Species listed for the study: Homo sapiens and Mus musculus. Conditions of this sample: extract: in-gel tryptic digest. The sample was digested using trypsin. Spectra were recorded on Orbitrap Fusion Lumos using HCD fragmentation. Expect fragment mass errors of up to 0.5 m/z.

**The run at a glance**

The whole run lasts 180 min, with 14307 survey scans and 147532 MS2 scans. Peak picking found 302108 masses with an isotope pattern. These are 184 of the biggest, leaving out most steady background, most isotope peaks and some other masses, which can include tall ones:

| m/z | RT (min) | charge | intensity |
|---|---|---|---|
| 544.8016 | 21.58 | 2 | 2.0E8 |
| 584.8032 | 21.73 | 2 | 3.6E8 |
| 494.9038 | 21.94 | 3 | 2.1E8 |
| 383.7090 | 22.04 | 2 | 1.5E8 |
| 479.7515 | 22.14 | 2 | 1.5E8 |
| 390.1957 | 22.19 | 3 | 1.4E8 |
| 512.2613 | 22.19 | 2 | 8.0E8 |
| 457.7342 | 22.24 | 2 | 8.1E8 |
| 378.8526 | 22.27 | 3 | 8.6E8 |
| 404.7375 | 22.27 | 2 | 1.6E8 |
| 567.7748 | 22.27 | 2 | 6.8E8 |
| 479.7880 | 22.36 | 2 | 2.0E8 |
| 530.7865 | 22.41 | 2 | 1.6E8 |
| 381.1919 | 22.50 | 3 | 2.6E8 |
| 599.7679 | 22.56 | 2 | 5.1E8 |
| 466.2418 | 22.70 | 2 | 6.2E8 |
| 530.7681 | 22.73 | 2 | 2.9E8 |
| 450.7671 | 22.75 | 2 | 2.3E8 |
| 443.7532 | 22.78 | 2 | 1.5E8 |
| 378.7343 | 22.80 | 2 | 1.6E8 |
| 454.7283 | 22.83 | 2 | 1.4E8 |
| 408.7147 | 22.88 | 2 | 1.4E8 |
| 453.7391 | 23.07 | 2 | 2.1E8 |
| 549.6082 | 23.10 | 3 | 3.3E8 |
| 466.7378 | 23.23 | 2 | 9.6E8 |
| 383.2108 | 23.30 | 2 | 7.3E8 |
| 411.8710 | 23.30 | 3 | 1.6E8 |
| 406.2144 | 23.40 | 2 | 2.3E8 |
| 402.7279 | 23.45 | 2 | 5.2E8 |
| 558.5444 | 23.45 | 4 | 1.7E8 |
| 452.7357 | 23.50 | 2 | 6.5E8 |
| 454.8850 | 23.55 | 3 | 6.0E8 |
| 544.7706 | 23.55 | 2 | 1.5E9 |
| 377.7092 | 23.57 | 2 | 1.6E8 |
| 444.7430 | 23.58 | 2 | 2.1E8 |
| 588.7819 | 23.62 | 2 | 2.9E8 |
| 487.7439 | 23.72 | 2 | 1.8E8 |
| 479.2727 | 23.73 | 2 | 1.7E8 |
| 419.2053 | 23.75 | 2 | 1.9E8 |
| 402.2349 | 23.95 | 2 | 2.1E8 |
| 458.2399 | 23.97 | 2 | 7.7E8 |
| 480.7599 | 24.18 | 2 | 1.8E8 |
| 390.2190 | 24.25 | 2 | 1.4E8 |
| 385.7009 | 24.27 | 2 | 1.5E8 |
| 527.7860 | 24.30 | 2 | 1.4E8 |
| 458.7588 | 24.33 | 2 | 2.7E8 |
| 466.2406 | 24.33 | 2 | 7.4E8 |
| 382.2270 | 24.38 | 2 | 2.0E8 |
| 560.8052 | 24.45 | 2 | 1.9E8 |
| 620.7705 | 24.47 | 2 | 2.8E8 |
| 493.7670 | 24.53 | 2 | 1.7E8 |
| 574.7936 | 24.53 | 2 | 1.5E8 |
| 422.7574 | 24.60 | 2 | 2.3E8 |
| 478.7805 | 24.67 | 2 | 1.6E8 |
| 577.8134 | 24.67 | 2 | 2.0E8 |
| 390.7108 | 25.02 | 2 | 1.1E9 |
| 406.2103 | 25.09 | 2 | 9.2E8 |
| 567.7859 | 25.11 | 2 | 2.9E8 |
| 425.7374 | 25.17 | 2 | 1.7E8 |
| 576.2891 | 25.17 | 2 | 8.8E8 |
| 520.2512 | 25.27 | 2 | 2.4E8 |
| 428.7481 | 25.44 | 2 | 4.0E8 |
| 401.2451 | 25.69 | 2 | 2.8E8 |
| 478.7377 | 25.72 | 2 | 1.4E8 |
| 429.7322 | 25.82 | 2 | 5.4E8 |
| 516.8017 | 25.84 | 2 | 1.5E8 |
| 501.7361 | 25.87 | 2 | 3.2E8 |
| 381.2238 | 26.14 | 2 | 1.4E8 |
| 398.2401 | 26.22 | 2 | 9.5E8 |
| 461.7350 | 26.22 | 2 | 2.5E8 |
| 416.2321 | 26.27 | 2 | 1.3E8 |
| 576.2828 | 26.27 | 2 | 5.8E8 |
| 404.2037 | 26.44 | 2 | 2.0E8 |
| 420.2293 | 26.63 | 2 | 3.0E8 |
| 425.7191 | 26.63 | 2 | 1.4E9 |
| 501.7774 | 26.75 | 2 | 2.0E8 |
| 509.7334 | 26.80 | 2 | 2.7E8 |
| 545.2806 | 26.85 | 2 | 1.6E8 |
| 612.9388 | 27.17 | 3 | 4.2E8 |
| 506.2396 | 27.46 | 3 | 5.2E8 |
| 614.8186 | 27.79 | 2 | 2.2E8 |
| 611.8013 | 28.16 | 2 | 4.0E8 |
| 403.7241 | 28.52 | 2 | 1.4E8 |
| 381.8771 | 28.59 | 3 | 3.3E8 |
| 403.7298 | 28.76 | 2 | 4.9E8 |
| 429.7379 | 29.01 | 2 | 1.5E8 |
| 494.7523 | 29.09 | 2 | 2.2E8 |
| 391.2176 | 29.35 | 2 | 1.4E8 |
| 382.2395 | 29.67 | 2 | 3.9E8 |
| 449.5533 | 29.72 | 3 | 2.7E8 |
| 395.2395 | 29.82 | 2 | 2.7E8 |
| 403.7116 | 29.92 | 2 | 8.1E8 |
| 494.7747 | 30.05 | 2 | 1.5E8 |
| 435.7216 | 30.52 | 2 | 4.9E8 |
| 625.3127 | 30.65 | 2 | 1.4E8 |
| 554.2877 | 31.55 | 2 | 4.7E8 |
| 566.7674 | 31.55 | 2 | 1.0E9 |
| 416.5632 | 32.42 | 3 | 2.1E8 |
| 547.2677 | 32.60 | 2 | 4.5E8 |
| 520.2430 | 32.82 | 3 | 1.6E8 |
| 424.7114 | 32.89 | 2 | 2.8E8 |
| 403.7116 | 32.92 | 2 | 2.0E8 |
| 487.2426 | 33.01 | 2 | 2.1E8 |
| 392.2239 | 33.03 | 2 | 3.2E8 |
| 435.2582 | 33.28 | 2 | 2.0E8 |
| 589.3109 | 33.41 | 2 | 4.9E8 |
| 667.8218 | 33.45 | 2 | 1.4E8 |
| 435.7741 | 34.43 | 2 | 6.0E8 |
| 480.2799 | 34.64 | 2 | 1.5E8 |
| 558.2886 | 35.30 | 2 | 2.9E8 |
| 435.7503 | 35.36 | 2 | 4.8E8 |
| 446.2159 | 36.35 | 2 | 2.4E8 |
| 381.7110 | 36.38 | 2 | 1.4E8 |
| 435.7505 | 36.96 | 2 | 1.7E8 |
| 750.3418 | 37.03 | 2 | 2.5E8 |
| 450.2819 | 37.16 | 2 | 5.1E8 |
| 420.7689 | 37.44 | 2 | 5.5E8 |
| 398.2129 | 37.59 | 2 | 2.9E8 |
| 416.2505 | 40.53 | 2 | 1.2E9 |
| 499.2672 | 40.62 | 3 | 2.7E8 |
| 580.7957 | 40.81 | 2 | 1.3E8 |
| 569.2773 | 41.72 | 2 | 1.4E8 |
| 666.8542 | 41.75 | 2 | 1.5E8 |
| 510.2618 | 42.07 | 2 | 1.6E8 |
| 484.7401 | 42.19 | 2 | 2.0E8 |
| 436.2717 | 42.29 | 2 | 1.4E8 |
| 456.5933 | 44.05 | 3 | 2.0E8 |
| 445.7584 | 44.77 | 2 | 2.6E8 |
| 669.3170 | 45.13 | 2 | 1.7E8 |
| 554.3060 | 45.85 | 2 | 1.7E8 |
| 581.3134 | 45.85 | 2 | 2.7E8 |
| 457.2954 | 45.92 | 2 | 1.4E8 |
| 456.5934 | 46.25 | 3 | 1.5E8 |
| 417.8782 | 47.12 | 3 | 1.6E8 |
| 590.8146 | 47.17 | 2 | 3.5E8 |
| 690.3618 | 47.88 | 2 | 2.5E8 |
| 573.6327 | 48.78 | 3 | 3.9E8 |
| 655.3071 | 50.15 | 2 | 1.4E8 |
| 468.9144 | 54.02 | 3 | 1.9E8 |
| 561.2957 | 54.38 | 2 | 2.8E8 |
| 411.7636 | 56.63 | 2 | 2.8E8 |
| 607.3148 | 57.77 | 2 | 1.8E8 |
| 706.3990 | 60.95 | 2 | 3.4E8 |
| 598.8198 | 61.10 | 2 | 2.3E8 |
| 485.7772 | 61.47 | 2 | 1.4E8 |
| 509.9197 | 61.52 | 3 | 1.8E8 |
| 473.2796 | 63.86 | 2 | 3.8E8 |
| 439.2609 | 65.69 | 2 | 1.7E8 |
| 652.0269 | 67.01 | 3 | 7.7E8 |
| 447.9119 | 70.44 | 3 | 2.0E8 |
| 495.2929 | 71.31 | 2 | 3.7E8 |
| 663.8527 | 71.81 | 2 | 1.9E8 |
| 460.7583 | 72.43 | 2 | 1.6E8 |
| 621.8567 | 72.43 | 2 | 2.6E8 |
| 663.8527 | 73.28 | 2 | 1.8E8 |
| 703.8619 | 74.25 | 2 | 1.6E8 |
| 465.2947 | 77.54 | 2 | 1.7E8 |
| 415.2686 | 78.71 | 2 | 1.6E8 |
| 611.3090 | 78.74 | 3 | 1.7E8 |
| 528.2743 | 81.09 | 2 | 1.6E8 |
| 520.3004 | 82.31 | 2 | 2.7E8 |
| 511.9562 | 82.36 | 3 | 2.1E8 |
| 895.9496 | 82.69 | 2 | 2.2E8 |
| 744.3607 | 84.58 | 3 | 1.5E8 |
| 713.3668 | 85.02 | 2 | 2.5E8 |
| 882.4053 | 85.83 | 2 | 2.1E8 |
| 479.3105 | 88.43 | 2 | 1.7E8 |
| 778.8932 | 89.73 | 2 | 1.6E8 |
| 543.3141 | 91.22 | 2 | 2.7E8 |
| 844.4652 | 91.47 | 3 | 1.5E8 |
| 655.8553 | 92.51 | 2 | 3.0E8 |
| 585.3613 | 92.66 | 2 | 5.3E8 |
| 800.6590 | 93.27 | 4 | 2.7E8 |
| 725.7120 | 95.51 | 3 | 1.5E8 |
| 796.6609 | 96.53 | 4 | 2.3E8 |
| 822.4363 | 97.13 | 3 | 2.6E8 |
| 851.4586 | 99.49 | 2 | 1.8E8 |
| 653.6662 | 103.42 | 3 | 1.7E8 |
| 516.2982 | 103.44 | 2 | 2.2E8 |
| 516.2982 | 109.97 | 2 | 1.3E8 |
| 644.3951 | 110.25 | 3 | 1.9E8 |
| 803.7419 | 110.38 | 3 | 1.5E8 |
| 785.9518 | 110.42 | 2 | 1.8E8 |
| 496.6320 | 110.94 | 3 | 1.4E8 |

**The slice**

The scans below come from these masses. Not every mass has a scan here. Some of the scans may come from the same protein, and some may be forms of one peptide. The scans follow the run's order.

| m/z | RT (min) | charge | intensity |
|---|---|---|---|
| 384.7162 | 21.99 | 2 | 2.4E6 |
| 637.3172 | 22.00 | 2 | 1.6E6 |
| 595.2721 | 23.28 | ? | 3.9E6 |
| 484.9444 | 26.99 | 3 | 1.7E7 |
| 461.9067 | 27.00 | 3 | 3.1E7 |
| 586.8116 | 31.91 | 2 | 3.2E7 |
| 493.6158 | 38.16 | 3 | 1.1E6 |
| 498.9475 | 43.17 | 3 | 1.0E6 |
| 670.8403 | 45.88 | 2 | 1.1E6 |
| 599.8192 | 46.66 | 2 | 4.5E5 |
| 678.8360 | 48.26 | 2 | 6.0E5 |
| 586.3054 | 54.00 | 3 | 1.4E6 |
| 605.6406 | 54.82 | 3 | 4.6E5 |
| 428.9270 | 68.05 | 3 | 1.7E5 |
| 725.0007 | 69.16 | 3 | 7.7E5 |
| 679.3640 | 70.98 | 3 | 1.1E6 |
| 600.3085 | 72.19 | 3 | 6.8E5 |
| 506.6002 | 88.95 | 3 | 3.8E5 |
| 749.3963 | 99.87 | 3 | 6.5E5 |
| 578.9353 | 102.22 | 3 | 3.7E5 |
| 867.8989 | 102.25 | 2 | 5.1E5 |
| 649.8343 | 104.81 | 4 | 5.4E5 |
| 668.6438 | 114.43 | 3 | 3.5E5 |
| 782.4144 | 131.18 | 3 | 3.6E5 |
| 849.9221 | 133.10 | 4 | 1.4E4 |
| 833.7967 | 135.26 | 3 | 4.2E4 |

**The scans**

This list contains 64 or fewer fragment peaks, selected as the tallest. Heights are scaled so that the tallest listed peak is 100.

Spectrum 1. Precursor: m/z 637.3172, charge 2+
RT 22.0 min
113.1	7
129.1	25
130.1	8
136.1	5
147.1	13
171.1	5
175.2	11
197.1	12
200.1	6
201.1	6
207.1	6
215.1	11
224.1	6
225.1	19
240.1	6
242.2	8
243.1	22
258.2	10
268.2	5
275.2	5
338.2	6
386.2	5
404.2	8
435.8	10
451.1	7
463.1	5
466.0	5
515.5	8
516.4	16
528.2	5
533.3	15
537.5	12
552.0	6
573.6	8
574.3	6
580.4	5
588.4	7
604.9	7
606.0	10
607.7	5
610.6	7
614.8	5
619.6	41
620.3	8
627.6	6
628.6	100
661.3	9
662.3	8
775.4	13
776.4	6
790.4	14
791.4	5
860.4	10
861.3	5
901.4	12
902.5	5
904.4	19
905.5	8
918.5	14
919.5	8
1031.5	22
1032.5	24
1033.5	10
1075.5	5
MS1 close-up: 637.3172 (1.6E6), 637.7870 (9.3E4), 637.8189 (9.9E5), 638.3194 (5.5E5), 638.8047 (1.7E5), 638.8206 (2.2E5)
Best match: (+42.01)-EALQEKEEQK (prob. 0.65); or something unlisted (prob. 0.35)
Source protein: Splicing factor 3B subunit 2 (SF3B2, Q13435, Homo sapiens), if the peptide is right
Peaks accounted for:
y(1)-H2O: 129.1
y(1): 147.1
a(2): 215.1
b(2)-H2O: 225.1
b(2): 243.1
y(2)-NH3: 258.2
y(2): 275.2
b(3)-H2O: 338.2
y(3)-H2O: 386.2
y(3): 404.2
b(7)++: 435.8
y(8)++: 516.4
y(4): 533.3
y(9)++: 552.0
prec-H2O++: 628.6
y(5): 661.3
y(6): 790.4
y(6) 13C: 791.4
y(7)-NH3: 901.4
y(7)-NH3 13C: 902.5
y(7): 918.5
y(7) 13C: 919.5
y(8): 1031.5

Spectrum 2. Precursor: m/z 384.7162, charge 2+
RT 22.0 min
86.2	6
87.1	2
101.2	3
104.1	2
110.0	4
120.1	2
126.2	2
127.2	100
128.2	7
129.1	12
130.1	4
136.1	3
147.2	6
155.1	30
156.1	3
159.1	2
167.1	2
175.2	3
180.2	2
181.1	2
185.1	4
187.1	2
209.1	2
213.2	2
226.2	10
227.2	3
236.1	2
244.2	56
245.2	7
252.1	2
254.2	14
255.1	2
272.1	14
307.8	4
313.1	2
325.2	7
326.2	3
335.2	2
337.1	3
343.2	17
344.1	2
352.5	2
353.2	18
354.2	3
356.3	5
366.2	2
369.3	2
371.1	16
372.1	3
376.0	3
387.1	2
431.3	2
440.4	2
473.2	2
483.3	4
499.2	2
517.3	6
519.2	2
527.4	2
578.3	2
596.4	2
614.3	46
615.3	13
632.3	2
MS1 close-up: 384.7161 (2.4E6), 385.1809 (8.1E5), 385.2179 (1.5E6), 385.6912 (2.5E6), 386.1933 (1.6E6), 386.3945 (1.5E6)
Best match: GPPSSVPK (prob. 0.99)
Source protein: Formin-like protein 1 (FMNL1, O95466, Homo sapiens)
Peaks accounted for:
a(2): 127.2
y(1)-H2O: 129.1
y(1): 147.2
b(2): 155.1
y(2)-H2O: 226.2
y(2): 244.2
y(3)-H2O: 325.2
y(3): 343.2
y(5)-H2O: 499.2
y(5): 517.3
y(6): 614.3
y(6) 13C: 615.3

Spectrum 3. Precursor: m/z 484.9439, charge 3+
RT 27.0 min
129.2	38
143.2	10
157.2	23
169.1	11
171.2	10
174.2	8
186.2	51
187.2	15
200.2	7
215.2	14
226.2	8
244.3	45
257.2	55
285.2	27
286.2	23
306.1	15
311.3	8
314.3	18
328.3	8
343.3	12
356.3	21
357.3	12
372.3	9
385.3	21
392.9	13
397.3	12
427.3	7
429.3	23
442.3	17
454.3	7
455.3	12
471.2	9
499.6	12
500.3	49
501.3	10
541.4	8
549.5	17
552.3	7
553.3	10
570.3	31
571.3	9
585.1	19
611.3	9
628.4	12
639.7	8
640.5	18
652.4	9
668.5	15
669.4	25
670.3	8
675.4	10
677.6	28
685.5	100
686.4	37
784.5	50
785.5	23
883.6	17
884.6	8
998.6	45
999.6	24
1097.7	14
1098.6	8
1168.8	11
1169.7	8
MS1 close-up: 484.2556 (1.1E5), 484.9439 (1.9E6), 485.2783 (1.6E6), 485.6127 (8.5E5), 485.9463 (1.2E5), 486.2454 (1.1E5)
Best match: VGQAVDVVGQAGKPK (prob. 0.99)
Source protein: 26S proteasome non-ATPase regulatory subunit 2 (PSMD2, Q13200, Homo sapiens)
Peaks accounted for:
a(2) or y(1)-H2O: 129.2
b(2): 157.2
y(4)++: 215.2
y(2)-H2O: 226.2
y(2): 244.3
a(3): 257.2
b(3): 285.2
y(7)++: 343.3
b(4): 356.3
y(3): 372.3
y(8)++: 392.9
y(4): 429.3
y(9)++: 442.3
b(5): 455.3
y(5): 500.3
y(5) 13C: 501.3
b(12)++: 541.4
y(11)++: 549.5
b(6)-H2O: 552.3
b(6)-NH3: 553.3
b(6): 570.3
b(6) 13C: 571.3
y(12)++: 585.1
y(6): 628.4
b(7): 669.4
b(7) 13C: 670.3
y(14)++: 677.6
y(7): 685.5
y(7) 13C: 686.4
y(8): 784.5
y(8) 13C: 785.5
y(9): 883.6
y(9) 13C: 884.6
y(10): 998.6
y(10) 13C: 999.6
y(11): 1097.7
y(11) 13C: 1098.6
y(12): 1168.8
y(12) 13C: 1169.7

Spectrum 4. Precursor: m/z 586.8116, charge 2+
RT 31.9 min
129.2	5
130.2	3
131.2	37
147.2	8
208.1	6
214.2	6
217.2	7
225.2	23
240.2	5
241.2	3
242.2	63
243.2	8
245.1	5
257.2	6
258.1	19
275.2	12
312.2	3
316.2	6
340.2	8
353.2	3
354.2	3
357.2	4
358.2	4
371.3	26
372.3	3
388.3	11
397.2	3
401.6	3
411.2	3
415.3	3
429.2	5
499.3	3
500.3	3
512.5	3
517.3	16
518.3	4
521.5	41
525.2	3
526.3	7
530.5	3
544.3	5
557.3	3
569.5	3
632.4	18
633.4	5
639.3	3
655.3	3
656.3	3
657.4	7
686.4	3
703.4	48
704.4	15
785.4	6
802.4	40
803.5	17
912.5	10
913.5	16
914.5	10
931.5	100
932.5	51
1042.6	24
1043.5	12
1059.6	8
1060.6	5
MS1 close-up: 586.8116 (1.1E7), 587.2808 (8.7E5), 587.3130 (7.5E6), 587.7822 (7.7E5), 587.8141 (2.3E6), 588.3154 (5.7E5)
Best match: IQEVADELQK (prob. 0.99)
Source protein: ADP-ribosylation factor 4 (ARF4, P18085, Homo sapiens)
Peaks accounted for:
y(1)-H2O: 129.2
y(1): 147.2
a(2): 214.2
b(2)-NH3: 225.2
b(2): 242.2
y(2)-H2O: 257.2
y(2)-NH3: 258.1
y(2): 275.2
b(3)-H2O: 353.2
b(3)-NH3: 354.2
b(3): 371.3
b(3) 13C: 372.3
y(3): 388.3
y(4)-H2O: 499.3
y(4): 517.3
y(4) 13C: 518.3
y(9)-H2O++: 521.5
y(9)++: 530.5
y(5): 632.4
y(5) 13C: 633.4
b(6)-NH3: 639.3
b(6): 656.3
y(6)-NH3: 686.4
y(6): 703.4
y(6) 13C: 704.4
y(7): 802.4
y(7) 13C: 803.5
y(8)-H2O: 913.5
y(8): 931.5
y(8) 13C: 932.5
y(9)-NH3: 1042.6
y(9)-NH3 13C: 1043.5
y(9): 1059.6
y(9) 13C: 1060.6

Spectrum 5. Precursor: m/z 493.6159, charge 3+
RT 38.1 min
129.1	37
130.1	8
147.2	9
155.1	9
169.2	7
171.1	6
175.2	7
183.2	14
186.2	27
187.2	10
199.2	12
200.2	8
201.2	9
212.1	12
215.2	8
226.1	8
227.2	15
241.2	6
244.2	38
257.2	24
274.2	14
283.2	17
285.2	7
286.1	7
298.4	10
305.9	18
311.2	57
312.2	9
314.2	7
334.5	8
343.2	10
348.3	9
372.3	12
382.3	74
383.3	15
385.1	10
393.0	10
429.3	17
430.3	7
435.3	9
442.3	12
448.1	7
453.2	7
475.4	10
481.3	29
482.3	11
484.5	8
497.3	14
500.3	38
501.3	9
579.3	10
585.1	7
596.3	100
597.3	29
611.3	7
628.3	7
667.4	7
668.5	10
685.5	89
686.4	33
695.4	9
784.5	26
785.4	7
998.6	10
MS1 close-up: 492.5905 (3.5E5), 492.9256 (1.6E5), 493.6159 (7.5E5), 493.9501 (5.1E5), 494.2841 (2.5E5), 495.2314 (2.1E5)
Relative to scan 3, the neutral mass is about 26.02 Da heavier. The peaks in common include that scan's y(6), y(7), y(7)++, y(8), y(8)++, y(9)++, y(10) and y(12)++. Shifted by that mass: that scan's b(2) to 183.2, b(3) to 311.2, b(4) to 382.3, b(5) to 481.3, b(6) to 596.3.
Best match: (+26.02)-VGQAVDVVGQAGKPK (prob. 0.90)
Source protein: 26S proteasome non-ATPase regulatory subunit 2 (PSMD2, Q13200, Homo sapiens)
Peaks accounted for:
y(1)-H2O: 129.1
y(1): 147.2
a(2): 155.1
b(2): 183.2
y(4)++: 215.2
y(2)-H2O: 226.1
y(2)-NH3: 227.2
b(5)++: 241.2
y(2): 244.2
a(3): 283.2
b(3): 311.2
y(7)++: 343.2
b(7)++: 348.3
y(3): 372.3
b(4): 382.3
b(4) 13C: 383.3
y(8)++: 393.0
y(4): 429.3
y(4) 13C: 430.3
y(9)++: 442.3
b(5): 481.3
y(5): 500.3
y(5) 13C: 501.3
b(6)-NH3: 579.3
y(12)++: 585.1
b(6): 596.3
b(6) 13C: 597.3
y(6)-NH3: 611.3
y(6): 628.3
y(14)-H2O++ or y(7)-NH3: 668.5
y(7): 685.5
y(7) 13C: 686.4
b(7): 695.4
y(8): 784.5
y(8) 13C: 785.4
y(10): 998.6

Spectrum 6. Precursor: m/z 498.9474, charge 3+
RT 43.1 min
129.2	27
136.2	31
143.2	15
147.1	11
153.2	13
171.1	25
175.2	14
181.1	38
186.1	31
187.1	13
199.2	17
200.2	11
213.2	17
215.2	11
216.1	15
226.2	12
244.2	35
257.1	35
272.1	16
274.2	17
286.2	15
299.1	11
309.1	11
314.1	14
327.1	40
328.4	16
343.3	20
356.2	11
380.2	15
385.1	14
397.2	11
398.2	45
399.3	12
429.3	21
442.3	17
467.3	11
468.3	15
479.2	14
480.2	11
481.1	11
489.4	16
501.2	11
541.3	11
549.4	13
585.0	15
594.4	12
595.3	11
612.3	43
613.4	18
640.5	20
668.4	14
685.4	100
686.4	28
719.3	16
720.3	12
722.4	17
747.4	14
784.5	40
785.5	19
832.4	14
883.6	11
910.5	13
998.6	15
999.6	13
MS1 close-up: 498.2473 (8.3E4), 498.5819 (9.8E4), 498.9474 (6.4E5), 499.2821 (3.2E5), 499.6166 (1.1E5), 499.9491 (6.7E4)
Compared with scan 3, this peptide measures about 42.01 Da heavier. Shared peaks include scan 3's y(7), y(7)++, y(8), y(9), y(9)++, y(10), y(11)++ and y(12)++. Moved by the same mass: scan 3's b(2) to 199.2, b(3) to 327.1, b(4) to 398.2, b(6) to 612.3.
Best match: (+42.01)-VGQAVDVVGQAGKPK (prob. 0.85); or something unlisted (prob. 0.15)
Source protein: 26S proteasome non-ATPase regulatory subunit 2 (PSMD2, Q13200, Homo sapiens)
Peaks accounted for:
y(1): 147.1
a(2): 171.1
b(2)-H2O: 181.1
b(2): 199.2
y(4)++: 215.2
y(2): 244.2
a(3): 299.1
b(3)-H2O: 309.1
b(3): 327.1
y(7)++: 343.3
b(7)++: 356.2
b(4)-H2O: 380.2
b(4): 398.2
b(4) 13C: 399.3
y(4): 429.3
y(9)++: 442.3
b(10)-H2O++: 489.4
y(11)++: 549.4
y(12)++: 585.0
b(6): 612.3
b(6) 13C: 613.4
y(7)-NH3 or y(14)-H2O++: 668.4
y(7): 685.4
y(7) 13C: 686.4
y(8): 784.5
y(8) 13C: 785.5
y(9): 883.6
y(10): 998.6

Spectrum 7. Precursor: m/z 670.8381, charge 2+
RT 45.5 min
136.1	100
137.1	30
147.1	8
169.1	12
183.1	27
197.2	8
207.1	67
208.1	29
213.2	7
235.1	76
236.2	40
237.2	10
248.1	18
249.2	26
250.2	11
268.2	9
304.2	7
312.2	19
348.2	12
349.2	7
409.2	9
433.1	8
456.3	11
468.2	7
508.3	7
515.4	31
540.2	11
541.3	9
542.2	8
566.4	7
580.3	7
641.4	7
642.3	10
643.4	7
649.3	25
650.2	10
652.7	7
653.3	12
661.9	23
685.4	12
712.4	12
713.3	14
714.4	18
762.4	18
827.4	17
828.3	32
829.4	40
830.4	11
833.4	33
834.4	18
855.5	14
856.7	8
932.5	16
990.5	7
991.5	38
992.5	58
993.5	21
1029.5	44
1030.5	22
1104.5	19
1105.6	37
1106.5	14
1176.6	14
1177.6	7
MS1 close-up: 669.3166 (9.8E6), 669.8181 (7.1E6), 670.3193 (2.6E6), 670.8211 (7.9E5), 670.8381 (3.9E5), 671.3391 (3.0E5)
Best match: (+26.02)-VGEPVALSEEER (prob. 0.85); or something unlisted (prob. 0.15)
Source protein: Splicing factor 3B subunit 2 (SF3B2, Q13435, Homo sapiens)
Peaks accounted for:
b(2): 183.1
y(2): 304.2
b(3): 312.2
b(4): 409.2
y(3): 433.1
b(5): 508.3
y(9)++: 515.4
y(10)++: 580.3
y(5): 649.3
y(5) 13C: 650.2
prec-H2O++: 661.9
y(6): 762.4
y(7): 833.4
y(7) 13C: 834.4
y(8): 932.5
y(9): 1029.5
y(9) 13C: 1030.5

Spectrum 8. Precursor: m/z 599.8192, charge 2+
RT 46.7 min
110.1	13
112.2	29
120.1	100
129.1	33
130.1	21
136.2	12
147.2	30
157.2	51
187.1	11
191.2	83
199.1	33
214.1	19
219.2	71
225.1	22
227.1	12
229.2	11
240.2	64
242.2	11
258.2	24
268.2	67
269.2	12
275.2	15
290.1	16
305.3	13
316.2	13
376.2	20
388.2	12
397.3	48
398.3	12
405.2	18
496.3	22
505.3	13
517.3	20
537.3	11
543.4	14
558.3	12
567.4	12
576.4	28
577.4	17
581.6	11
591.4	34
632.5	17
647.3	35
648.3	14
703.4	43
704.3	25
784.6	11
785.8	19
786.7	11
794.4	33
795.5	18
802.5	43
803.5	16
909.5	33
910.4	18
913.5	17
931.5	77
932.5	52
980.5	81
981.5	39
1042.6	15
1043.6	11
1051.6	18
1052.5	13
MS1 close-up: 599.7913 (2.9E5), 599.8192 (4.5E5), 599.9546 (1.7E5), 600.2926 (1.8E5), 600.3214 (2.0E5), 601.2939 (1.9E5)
Relative to scan 4, the neutral mass is about 26.02 Da heavier. Recurring here: that scan's y(1), y(2), y(3), y(4), y(5), y(6), y(7) and y(8). Shifted by that mass: scan 4's b(2) to 268.2, b(3) to 397.3.
Best match: (+26.02)-IQEVADELQK (prob. 0.90)
Source protein: ADP-ribosylation factor 4 (ARF4, P18085, Homo sapiens)
Peaks accounted for:
a(1): 112.2
y(1)-H2O: 129.1
y(1): 147.2
a(2): 240.2
y(2)-NH3: 258.2
b(2): 268.2
y(2): 275.2
y(3): 388.2
b(3): 397.3
b(3) 13C: 398.3
b(4): 496.3
y(4): 517.3
b(5): 567.4
y(5): 632.5
y(6): 703.4
y(6) 13C: 704.3
b(7)-NH3: 794.4
b(7)-NH3 13C: 795.5
y(7): 802.5
y(7) 13C: 803.5
y(8)-H2O: 913.5
y(8): 931.5
y(8) 13C: 932.5
y(9)-NH3: 1042.6
y(9)-NH3 13C: 1043.6

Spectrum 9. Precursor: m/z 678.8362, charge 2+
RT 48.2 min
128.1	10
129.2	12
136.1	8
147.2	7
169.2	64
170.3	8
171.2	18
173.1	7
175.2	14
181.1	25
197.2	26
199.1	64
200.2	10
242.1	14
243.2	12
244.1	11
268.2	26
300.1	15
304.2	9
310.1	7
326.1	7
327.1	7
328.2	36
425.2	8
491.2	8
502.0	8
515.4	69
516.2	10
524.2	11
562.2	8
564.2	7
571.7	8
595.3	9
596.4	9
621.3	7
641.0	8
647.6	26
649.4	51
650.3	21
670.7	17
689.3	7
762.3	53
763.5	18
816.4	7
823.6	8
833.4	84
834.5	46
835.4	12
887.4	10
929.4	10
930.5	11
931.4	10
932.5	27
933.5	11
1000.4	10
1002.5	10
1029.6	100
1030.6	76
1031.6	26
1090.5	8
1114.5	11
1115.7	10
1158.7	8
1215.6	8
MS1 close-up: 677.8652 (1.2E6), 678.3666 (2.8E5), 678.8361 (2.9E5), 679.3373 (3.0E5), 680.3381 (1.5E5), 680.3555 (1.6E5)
Relative to scan 7, the neutral mass is about 16.00 Da heavier. Recurring here: scan 7's y(2), y(5), y(6), y(7), y(8), y(9) and y(9)++. Moved by the same mass: that scan's b(2) to 199.1, b(3) to 328.2, b(4) to 425.2, b(5) to 524.2.
Best match: (+42.01)-VGEPVALSEEER (prob. 0.85); or something unlisted (prob. 0.15)
Source protein: Splicing factor 3B subunit 2 (SF3B2, Q13435, Homo sapiens)
Peaks accounted for:
a(2): 171.2
y(1): 175.2
b(2)-H2O: 181.1
b(2): 199.1
a(3): 300.1
y(2): 304.2
b(3)-H2O: 310.1
b(3): 328.2
b(4): 425.2
y(9)++: 515.4
b(5): 524.2
y(4): 562.2
b(6): 595.3
y(5): 649.4
y(5) 13C: 650.3
y(6): 762.3
y(6) 13C: 763.5
y(7)-NH3: 816.4
y(7): 833.4
y(7) 13C: 834.5
y(8): 932.5
y(8) 13C: 933.5
y(9): 1029.6
y(9) 13C: 1030.6
y(10): 1158.7
y(11): 1215.6

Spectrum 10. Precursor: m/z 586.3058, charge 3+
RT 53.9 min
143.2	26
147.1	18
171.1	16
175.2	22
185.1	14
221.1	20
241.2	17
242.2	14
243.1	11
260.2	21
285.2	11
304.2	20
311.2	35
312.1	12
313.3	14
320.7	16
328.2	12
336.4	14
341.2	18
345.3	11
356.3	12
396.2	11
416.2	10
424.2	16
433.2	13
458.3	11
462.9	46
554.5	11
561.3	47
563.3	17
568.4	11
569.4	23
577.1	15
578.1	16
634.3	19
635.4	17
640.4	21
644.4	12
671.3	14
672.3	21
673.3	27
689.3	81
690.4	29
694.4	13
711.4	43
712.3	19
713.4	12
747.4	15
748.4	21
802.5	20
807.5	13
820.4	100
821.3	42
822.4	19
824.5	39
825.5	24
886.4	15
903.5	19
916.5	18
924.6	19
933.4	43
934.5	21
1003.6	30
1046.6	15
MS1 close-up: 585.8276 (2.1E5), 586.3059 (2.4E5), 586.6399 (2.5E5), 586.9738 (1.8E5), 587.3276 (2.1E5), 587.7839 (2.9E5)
Best match: LAQQQAALLMQQEER (prob. 0.99)
Source protein: Splicing factor 3B subunit 2 (SF3B2, Q13435, Homo sapiens)
Peaks accounted for:
y(1): 175.2
b(2): 185.1
a(3): 285.2
y(2): 304.2
b(3): 313.3
y(5)++: 345.3
b(7)++: 356.3
y(3)-NH3: 416.2
b(4)-NH3: 424.2
y(3): 433.2
y(4): 561.3
b(5): 569.4
b(6): 640.4
y(5)-H2O: 671.3
y(5)-NH3: 672.3
y(5): 689.3
y(5) 13C: 690.4
b(7): 711.4
b(7) 13C: 712.3
y(6): 820.4
y(6) 13C: 821.3
b(8): 824.5
b(8) 13C: 825.5
y(7): 933.4
y(7) 13C: 934.5
y(8): 1046.6

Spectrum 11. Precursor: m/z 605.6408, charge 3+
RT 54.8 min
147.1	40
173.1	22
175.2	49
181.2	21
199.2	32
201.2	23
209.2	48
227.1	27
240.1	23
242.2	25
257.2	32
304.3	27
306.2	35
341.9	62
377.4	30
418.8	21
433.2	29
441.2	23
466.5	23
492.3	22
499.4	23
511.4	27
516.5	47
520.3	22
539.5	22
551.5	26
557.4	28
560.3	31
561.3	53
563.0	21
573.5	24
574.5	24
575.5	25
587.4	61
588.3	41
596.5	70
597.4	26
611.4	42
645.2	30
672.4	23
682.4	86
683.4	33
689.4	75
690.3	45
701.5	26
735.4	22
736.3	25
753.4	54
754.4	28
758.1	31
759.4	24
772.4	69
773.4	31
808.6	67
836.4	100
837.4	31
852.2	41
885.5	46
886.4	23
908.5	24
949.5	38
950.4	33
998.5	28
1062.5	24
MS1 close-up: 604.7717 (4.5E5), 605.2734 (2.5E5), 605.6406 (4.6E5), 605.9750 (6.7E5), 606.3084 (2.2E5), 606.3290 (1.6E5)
Best match: (+42.01)-LAQQQAALLM(+15.99)QQEER (prob. 0.35); or something unlisted (prob. 0.65)
Source protein: Splicing factor 3B subunit 2 (SF3B2, Q13435, Homo sapiens), if the peptide is right
Peaks accounted for:
y(1): 175.2
a(2): 199.2
b(2)-H2O: 209.2
b(2): 227.1
b(4)++: 242.2
y(2): 304.3
b(7)++: 377.4
y(6)++: 418.8
y(3): 433.2
y(4): 561.3
b(5): 611.4
y(5)-NH3: 672.4
b(6): 682.4
b(6) 13C: 683.4
y(5): 689.4
y(5) 13C: 690.3
b(7): 753.4
b(7) 13C: 754.4
y(6): 836.4
y(6) 13C: 837.4
y(7): 949.5
y(8): 1062.5

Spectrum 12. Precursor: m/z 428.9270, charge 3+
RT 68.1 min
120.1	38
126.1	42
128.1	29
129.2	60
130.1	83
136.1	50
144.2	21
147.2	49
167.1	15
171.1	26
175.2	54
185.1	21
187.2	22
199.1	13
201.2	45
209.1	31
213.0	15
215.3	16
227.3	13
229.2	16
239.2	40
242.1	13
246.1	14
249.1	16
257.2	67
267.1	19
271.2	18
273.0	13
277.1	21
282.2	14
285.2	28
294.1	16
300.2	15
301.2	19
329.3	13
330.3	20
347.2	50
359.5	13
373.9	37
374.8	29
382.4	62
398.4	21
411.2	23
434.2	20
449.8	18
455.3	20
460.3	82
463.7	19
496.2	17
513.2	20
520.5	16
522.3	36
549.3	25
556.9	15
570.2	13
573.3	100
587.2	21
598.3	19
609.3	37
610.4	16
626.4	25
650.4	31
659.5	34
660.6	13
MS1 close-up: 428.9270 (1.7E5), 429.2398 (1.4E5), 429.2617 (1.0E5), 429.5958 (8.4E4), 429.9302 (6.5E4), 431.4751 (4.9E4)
Best match: (+42.01)-KQTLLHYLVK (prob. 0.85); or something unlisted (prob. 0.15)
Source protein: Formin-like protein 1 (FMNL1, O95466, Homo sapiens)
Peaks accounted for:
y(1)-H2O: 129.2
imm Y: 136.1
y(1): 147.2
b(1): 171.1
y(2): 246.1
b(4)++: 257.2
a(2): 271.2
b(2)-NH3: 282.2
y(5)++: 330.3
y(3): 359.5
b(6)++: 382.4
b(7)++: 463.7
b(4): 513.2
b(8)++: 520.5
y(4): 522.3
b(5): 626.4
y(5): 659.5
y(5) 13C: 660.6

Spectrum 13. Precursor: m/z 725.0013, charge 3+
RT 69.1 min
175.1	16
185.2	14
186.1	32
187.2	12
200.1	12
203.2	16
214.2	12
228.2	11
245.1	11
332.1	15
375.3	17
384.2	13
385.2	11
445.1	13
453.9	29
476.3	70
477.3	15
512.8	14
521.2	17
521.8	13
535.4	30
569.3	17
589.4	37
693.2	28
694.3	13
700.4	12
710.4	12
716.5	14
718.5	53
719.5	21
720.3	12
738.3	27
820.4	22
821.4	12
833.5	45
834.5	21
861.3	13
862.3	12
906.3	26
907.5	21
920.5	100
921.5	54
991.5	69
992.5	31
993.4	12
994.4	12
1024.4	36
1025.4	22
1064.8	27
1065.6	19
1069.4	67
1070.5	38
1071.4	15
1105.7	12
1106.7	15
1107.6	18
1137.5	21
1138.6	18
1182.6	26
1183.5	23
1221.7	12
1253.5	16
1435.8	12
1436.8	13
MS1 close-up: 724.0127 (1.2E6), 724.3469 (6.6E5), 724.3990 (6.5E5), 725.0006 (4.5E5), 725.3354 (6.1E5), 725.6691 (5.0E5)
Best match: C(+125.05)NEEHPAYLASDEITTVR (prob. 0.99)
Source protein: Dynamin-like GTPase OPA1, mitochondrial (OPA1, O60313, Homo sapiens)
Peaks accounted for:
y(1): 175.1
y(3): 375.3
b(7)++: 453.9
y(4): 476.3
y(4) 13C: 477.3
b(8)++: 535.4
y(5): 589.4
y(6)-H2O: 700.4
y(6): 718.5
y(6) 13C: 719.5
b(5): 738.3
y(7): 833.5
y(7) 13C: 834.5
b(7): 906.3
y(8): 920.5
y(8) 13C: 921.5
y(9): 991.5
y(9) 13C: 992.5
b(8): 1069.4
b(8) 13C: 1070.5
b(9): 1182.6
b(9) 13C: 1183.5
b(10): 1253.5
y(13): 1435.8

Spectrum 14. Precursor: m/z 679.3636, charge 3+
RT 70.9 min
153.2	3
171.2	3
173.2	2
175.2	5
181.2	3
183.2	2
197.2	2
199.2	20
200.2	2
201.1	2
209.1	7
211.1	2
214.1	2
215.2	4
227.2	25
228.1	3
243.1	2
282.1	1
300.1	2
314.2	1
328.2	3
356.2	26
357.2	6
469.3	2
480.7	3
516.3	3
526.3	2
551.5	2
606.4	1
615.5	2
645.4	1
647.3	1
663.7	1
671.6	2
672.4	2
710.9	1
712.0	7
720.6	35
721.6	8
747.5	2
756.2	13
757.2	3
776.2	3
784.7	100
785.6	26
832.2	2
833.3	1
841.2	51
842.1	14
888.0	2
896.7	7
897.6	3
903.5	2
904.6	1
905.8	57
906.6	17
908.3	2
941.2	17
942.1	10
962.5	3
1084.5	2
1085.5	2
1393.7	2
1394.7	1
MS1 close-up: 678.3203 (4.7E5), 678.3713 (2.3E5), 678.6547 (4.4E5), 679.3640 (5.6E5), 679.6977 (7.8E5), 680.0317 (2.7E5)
Best match: (+42.01)-LAEIGAPIQGNREELVER (prob. 0.85); or something unlisted (prob. 0.15)
Source protein: Splicing factor 3B subunit 2 (SF3B2, Q13435, Homo sapiens)
Peaks accounted for:
y(1): 175.2
a(2): 199.2
b(2)-H2O: 209.1
b(2): 227.2
a(3): 328.2
b(3): 356.2
b(3) 13C: 357.2
y(12)+++: 480.7
y(4): 516.3
y(9)++: 551.5
y(10)++: 615.5
y(12)++: 720.6
y(13)++: 756.2
y(14)++: 784.7
y(15)++: 841.2
y(16)-H2O++: 896.7
y(16)++: 905.8
y(17)++: 941.2

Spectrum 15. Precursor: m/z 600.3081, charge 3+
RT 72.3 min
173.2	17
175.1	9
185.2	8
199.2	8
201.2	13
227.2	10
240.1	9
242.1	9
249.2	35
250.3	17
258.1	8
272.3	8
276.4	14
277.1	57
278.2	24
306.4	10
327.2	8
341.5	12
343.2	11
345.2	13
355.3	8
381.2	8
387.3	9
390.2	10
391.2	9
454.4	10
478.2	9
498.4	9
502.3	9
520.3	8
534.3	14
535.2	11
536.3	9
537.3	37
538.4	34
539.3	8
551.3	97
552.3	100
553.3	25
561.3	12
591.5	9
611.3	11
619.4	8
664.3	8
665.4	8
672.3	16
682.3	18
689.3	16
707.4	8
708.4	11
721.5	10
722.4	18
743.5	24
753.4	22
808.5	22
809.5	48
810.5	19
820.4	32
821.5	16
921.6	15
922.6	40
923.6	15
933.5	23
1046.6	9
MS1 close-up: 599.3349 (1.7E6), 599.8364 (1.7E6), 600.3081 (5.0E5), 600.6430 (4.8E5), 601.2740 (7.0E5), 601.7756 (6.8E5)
Compared with scan 10, the neutral mass is about 42.01 Da heavier. Recurring here: scan 10's y(1), y(4), y(5), y(5)++, y(6), y(7) and y(8). Shifted by that mass: scan 10's b(2) to 227.2, b(3) to 355.3, b(5) to 611.3, b(6) to 682.3, b(7) to 753.4.
Best match: (+42.01)-LAQQQAALLMQQEER (prob. 0.85); or something unlisted (prob. 0.15)
Source protein: Splicing factor 3B subunit 2 (SF3B2, Q13435, Homo sapiens)
Peaks accounted for:
y(1): 175.1
a(2): 199.2
b(2): 227.2
a(3): 327.2
y(5)++: 345.2
b(3): 355.3
y(4): 561.3
b(5): 611.3
b(6)-H2O: 664.3
y(5)-NH3: 672.3
b(6): 682.3
y(5): 689.3
b(7): 753.4
y(6): 820.4
y(6) 13C: 821.5
y(7): 933.5
y(8): 1046.6

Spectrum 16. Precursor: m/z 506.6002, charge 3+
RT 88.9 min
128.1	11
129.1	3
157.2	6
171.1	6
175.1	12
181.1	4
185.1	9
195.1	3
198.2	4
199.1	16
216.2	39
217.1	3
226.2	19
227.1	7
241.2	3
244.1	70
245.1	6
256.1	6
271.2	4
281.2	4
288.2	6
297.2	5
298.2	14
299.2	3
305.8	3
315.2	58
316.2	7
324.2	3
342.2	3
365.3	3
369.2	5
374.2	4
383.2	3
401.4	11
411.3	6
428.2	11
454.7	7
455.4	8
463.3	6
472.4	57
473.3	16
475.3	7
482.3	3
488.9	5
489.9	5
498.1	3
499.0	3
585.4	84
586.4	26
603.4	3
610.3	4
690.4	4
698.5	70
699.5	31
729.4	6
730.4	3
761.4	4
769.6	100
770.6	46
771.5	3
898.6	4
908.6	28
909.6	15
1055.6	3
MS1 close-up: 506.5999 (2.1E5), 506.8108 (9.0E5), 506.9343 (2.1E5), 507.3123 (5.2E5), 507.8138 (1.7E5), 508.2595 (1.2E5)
Best match: (+42.01)-IIGHFFASQTAQR (prob. 0.70); or something unlisted (prob. 0.30)
Source protein: Insulin-like growth factor 2 mRNA-binding protein 2 (IGF2BP2, Q9Y6M1, Homo sapiens), if the peptide is right
Peaks accounted for:
a(1): 128.1
y(1)-H2O: 157.2
y(1): 175.1
a(2): 241.2
a(3): 298.2
y(3): 374.2
y(8)++: 454.7
b(4): 463.3
y(4): 475.3
y(5): 603.4
b(5): 610.3
y(6): 690.4
y(7): 761.4
y(8): 908.6
y(8) 13C: 909.6
y(9): 1055.6

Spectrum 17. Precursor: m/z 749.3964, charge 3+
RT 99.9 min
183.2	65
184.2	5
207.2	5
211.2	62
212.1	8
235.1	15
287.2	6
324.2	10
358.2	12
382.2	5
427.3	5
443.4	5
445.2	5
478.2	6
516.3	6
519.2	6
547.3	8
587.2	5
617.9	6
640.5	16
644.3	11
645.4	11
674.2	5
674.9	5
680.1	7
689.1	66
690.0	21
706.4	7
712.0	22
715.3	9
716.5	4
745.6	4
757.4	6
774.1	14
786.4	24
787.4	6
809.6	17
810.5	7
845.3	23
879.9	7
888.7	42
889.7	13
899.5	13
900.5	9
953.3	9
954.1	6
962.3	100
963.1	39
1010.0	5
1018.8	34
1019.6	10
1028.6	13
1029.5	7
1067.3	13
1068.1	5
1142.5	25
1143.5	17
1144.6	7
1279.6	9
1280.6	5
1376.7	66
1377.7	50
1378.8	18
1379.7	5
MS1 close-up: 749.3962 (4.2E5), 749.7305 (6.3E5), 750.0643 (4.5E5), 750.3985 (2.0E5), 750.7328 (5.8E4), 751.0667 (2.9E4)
Best match: IPIFSAAGLPHNEIAAQIC(+125.05)R (prob. 0.99)
Source protein: V-type proton ATPase subunit B, brain isoform (ATP6V1B2, P21281, Homo sapiens) (or a close relative)
Peaks accounted for:
a(2): 183.2
b(2): 211.2
b(3): 324.2
y(5)++: 358.2
a(4): 443.4
y(3): 516.3
y(10)++: 640.5
y(4): 644.3
y(11)++: 689.1
y(19)+++: 712.0
y(5): 715.3
y(5) 13C: 716.5
y(12)++: 745.6
b(8): 757.4
y(13)++: 774.1
y(6): 786.4
y(6) 13C: 787.4
y(14)++: 809.6
y(15)++: 845.3
y(16)++: 888.7
y(7): 899.5
y(7) 13C: 900.5
y(17)++: 962.3
y(18)++: 1018.8
y(8): 1028.6
y(8) 13C: 1029.5
y(19)++: 1067.3
y(9): 1142.5
y(9) 13C: 1143.5
y(10): 1279.6
y(10) 13C: 1280.6
y(11): 1376.7
y(11) 13C: 1377.7

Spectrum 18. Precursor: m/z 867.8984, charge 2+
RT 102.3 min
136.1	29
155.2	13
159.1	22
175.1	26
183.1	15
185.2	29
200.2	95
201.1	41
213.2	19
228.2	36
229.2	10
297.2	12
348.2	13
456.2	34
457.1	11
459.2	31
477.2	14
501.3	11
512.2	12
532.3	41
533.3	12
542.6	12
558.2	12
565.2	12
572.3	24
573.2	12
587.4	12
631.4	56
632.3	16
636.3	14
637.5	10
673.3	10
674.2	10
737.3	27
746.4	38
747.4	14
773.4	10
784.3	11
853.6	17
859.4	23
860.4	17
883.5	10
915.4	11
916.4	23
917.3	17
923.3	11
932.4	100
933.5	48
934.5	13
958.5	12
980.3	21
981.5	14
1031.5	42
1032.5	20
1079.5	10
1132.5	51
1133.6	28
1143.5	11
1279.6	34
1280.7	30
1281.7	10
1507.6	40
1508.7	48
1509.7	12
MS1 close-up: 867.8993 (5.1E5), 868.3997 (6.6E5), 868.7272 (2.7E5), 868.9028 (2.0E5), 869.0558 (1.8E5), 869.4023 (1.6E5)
Best match: NIC(+125.05)FTVWDVGGQDR (prob. 0.99)
Source protein: ADP-ribosylation factor 4 (ARF4, P18085, Homo sapiens)
Peaks accounted for:
imm W: 159.1
y(1): 175.1
a(2): 200.2
b(2): 228.2
b(3): 456.2
b(3) 13C: 457.1
y(5): 532.3
y(5) 13C: 533.3
y(6): 631.4
y(6) 13C: 632.3
y(7): 746.4
y(7) 13C: 747.4
y(8)-NH3: 915.4
y(8): 932.4
y(8) 13C: 933.5
y(9): 1031.5
y(9) 13C: 1032.5
y(10): 1132.5
y(10) 13C: 1133.6
y(11): 1279.6
y(11) 13C: 1280.7
y(12): 1507.6

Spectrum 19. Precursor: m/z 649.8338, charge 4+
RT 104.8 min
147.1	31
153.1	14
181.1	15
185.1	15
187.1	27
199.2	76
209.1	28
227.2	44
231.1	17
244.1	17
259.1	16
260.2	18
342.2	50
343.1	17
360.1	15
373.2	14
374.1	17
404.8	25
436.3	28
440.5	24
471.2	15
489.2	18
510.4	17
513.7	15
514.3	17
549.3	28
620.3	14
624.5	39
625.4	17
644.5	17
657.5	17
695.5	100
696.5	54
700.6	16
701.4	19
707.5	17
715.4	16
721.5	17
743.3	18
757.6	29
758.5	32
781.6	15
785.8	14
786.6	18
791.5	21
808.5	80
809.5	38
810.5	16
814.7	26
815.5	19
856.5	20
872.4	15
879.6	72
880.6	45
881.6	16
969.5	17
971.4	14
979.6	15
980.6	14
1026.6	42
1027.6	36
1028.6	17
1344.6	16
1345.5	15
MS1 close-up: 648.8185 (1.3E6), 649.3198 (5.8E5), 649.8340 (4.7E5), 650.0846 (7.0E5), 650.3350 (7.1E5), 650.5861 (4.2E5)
Best match: (+42.01)-LADVDKDGLLDDEEFALANHLIK (prob. 0.80); or something unlisted (prob. 0.20)
Source protein: EH domain-containing protein 1 (EHD1, Q9H4M9, Homo sapiens), if the peptide is right
Peaks accounted for:
y(1): 147.1
a(2): 199.2
b(2)-H2O: 209.1
b(2): 227.2
y(2): 260.2
b(3): 342.2
y(3): 373.2
y(7)++: 404.8
y(8)++: 440.5
y(4): 510.4
y(5): 624.5
y(5) 13C: 625.4
y(6): 695.5
y(6) 13C: 696.5
y(12)++: 700.6
b(13)++: 721.5
b(14)++: 785.8
y(7)-NH3: 791.5
y(7): 808.5
y(7) 13C: 809.5
y(14)++ or y(22)+++: 814.7
b(8): 856.5
y(8): 879.6
y(8) 13C: 880.6
b(9): 969.5
y(9): 1026.6

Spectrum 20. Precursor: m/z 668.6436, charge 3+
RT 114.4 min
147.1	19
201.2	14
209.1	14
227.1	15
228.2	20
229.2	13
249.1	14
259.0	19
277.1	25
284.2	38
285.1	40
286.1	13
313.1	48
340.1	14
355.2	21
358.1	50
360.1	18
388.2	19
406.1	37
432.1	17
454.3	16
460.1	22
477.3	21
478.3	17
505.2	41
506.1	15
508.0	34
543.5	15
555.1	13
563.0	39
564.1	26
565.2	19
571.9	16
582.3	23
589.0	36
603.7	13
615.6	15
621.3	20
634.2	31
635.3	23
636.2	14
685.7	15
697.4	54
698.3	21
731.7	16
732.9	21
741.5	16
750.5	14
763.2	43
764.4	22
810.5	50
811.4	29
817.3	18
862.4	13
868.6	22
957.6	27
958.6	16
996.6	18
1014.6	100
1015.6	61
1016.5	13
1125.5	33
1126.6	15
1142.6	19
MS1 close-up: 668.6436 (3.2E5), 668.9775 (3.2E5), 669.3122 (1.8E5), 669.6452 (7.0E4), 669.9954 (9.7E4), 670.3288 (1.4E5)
Best match: C(+125.05)EFEEVQGFLDQVAHK (prob. 0.99)
Source protein: Large ribosomal subunit protein uL16m (MRPL16, Q9NX20, Homo sapiens)
Peaks accounted for:
y(1): 147.1
a(1): 201.2
y(2): 284.2
b(2)-H2O: 340.1
y(3): 355.2
b(2): 358.1
y(4): 454.3
b(3): 505.2
b(3) 13C: 506.1
y(9)++: 508.0
y(10)++: 571.9
y(5): 582.3
b(9)-H2O++: 589.0
y(11)++: 621.3
b(4): 634.2
y(12)++: 685.7
y(6): 697.4
y(6) 13C: 698.3
y(13)-H2O++: 741.5
y(13)++: 750.5
b(5): 763.2
b(5) 13C: 764.4
y(7): 810.5
y(7) 13C: 811.4
b(6): 862.4
y(8): 957.6
y(8) 13C: 958.6
y(9)-H2O: 996.6
y(9): 1014.6
y(9) 13C: 1015.6
y(10): 1142.6

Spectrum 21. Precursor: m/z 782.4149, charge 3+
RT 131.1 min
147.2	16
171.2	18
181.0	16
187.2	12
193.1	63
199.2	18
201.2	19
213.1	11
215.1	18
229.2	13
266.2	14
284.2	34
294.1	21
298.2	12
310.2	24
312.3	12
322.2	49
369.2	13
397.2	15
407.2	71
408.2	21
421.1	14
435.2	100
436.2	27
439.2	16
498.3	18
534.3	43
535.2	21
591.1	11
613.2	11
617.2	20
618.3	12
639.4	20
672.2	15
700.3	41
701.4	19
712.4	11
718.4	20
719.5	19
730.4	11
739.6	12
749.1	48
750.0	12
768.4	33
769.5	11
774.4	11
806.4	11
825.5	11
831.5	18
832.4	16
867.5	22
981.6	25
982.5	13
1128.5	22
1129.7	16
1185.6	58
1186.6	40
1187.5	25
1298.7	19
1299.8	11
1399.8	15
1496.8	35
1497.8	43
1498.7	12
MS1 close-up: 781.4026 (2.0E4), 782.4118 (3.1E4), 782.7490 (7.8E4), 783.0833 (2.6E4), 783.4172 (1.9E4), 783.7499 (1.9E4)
Best match: LGEIVTTIPTIGFNVETVEYK + a sodium ion in place of a proton (+21.982 Da) (site open) (prob. 0.90)
Source protein: ADP-ribosylation factor 4 (ARF4, P18085, Homo sapiens) (or a close relative)
Peaks accounted for:
y(1): 147.2
b(2): 171.2
a(3): 294.1
y(2): 310.2
b(3): 322.2
b(4): 435.2
b(4) 13C: 436.2
y(3): 439.2
b(5): 534.3
y(5): 639.4
y(12)++: 700.3
b(7)-H2O: 718.4
y(13)++: 749.1
y(6): 768.4
y(6) 13C: 769.5
b(8)-H2O: 831.5
y(7): 867.5
y(8): 981.6
y(8) 13C: 982.5
y(9): 1128.5
y(9) 13C: 1129.7
y(10): 1185.6
y(10) 13C: 1186.6
y(11): 1298.7
y(11) 13C: 1299.8
y(12): 1399.8
y(13): 1496.8

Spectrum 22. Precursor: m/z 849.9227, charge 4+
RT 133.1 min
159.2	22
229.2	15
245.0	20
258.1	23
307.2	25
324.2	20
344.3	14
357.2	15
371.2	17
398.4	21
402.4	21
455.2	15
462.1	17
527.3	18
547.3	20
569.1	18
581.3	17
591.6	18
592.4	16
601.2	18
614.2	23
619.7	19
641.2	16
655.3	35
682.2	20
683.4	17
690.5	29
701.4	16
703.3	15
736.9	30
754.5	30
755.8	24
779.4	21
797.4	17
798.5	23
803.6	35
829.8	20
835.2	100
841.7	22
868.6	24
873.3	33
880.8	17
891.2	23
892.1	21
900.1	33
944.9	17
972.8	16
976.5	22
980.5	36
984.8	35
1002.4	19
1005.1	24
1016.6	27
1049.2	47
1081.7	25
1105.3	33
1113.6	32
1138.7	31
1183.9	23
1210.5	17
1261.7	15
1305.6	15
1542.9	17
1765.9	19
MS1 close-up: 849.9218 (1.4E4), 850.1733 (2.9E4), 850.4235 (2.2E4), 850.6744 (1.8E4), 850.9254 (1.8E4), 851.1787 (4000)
Best match: VEQELTPDM(+15.99)LQEWLDELTETLLVVHM(+15.99)PR (prob. 0.90)
Source protein: Antithrombin-III (SERPINC1, P41361, Bos taurus), a common contaminant
Peaks accounted for:
imm W: 159.2
b(2): 229.2
b(3): 357.2
b(5)-H2O: 581.3
y(5): 655.3
b(6)-H2O: 682.2
y(6): 754.5
b(7)-H2O: 779.4
b(7): 797.4
y(14)++: 835.2
y(22)+++: 900.1
y(8): 980.5
y(16)++: 984.8
y(17)++: 1049.2
y(9): 1081.7
y(10): 1210.5

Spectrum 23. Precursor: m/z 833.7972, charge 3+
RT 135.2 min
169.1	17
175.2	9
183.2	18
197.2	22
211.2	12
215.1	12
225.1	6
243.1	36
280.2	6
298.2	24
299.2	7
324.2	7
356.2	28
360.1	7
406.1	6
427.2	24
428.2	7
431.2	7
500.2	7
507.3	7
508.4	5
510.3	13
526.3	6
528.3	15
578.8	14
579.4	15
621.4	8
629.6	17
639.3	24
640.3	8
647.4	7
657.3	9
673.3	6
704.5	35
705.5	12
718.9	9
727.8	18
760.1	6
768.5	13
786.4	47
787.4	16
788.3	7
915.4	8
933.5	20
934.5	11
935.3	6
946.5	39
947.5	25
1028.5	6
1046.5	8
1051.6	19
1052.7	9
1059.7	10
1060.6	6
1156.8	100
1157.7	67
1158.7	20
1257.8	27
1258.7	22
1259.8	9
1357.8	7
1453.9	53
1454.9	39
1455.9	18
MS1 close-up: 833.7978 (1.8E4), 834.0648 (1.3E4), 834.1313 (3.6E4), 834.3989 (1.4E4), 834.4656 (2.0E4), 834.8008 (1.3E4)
Best match: (+42.01)-AELATEEFLPVTPILEGFVILR (prob. 0.85); or something unlisted (prob. 0.15)
Source protein: 26S proteasome non-ATPase regulatory subunit 2 (PSMD2, Q13200, Homo sapiens)
Peaks accounted for:
y(1): 175.2
a(2): 215.1
b(2)-H2O: 225.1
b(2): 243.1
y(5)++: 324.2
b(3): 356.2
b(4): 427.2
b(4) 13C: 428.2
b(5)-H2O: 510.3
b(5): 528.3
y(11)++: 629.6
b(6)-H2O: 639.3
b(6)-H2O 13C: 640.3
y(5): 647.4
b(6): 657.3
y(6): 704.5
y(6) 13C: 705.5
y(13)++: 727.8
b(14)-H2O++ or b(7)-H2O: 768.5
b(7): 786.4
b(7) 13C: 787.4
b(8)-H2O: 915.4
b(8): 933.5
b(8) 13C: 934.5
y(8): 946.5
y(8) 13C: 947.5
b(9): 1046.5
y(9): 1059.7
y(9) 13C: 1060.6
y(10): 1156.8
y(10) 13C: 1157.7
y(11): 1257.8
y(11) 13C: 1258.7
y(13): 1453.9
y(13) 13C: 1454.9

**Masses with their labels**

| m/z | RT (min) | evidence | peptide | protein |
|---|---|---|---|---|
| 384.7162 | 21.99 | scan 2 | GPPSSVPK | FMNL1 |
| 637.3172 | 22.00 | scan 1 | (+42.01)-EALQEKEEQK (uncertain) | SF3B2, if the peptide is right |
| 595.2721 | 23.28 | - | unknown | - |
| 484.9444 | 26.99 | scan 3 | VGQAVDVVGQAGKPK | PSMD2 |
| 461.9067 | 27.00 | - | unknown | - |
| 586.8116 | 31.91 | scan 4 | IQEVADELQK | ARF4 |
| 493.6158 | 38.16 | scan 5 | (+26.02)-VGQAVDVVGQAGKPK | PSMD2 |
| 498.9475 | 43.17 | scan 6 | (+42.01)-VGQAVDVVGQAGKPK | PSMD2 |
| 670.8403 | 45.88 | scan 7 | (+26.02)-VGEPVALSEEER | SF3B2 |
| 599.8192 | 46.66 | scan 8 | (+26.02)-IQEVADELQK | ARF4 |
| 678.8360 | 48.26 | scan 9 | (+42.01)-VGEPVALSEEER | SF3B2 |
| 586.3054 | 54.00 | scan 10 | LAQQQAALLMQQEER | SF3B2 |
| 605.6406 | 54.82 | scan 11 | (+42.01)-LAQQQAALLM(+15.99)QQEER (only a guess) | SF3B2, if the peptide is right |
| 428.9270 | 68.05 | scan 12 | (+42.01)-KQTLLHYLVK | FMNL1 |
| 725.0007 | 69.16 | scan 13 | C(+125.05)NEEHPAYLASDEITTVR | OPA1 |
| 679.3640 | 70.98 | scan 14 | (+42.01)-LAEIGAPIQGNREELVER | SF3B2 |
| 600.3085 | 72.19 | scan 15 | (+42.01)-LAQQQAALLMQQEER | SF3B2 |
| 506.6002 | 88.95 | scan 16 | (+42.01)-IIGHFFASQTAQR (uncertain) | IGF2BP2, if the peptide is right |
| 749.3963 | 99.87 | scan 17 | IPIFSAAGLPHNEIAAQIC(+125.05)R | ATP6V1B2 (or a close relative) |
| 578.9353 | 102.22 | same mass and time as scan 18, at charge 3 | NIC(+125.05)FTVWDVGGQDR | ARF4 |
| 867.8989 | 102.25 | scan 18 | NIC(+125.05)FTVWDVGGQDR | ARF4 |
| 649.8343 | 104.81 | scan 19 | (+42.01)-LADVDKDGLLDDEEFALANHLIK (uncertain) | EHD1, if the peptide is right |
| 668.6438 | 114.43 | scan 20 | C(+125.05)EFEEVQGFLDQVAHK | MRPL16 |
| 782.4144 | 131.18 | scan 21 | LGEIVTTIPTIGFNVETVEYK + a sodium ion in place of a proton (+21.982 Da) (site open) | ARF4 (or a close relative) |
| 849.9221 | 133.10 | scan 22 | VEQELTPDM(+15.99)LQEWLDELTETLLVVHM(+15.99)PR | SERPINC1 of Bos taurus, a contaminant |
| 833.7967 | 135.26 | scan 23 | (+42.01)-AELATEEFLPVTPILEGFVILR | PSMD2 |

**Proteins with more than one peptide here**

- Scans 2 and 12: 2 peptides of Formin-like protein 1 (FMNL1, O95466, Homo sapiens). These scans cover residues 191-198 and 876-885 of its 1100 residues.
- Scans 3, 5, 6 and 23: 2 peptides of 26S proteasome non-ATPase regulatory subunit 2 (PSMD2, Q13200, Homo sapiens). These scans cover residues 846-860 and 880-901 of its 908 residues.
- Scans 4, 8, 18 and 21: 3 peptides of ADP-ribosylation factor 4 (ARF4, P18085, Homo sapiens). These scans cover residues 39-73 and 100-109 of its 180 residues. 1 of the peptides could also come from a close relative.
- Scans 7, 9, 10, 14 and 15: 3 peptides of Splicing factor 3B subunit 2 (SF3B2, Q13435, Homo sapiens). These scans cover residues 36-53, 135-146 and 149-163 of its 895 residues. Scans 1 and 11 may belong here too.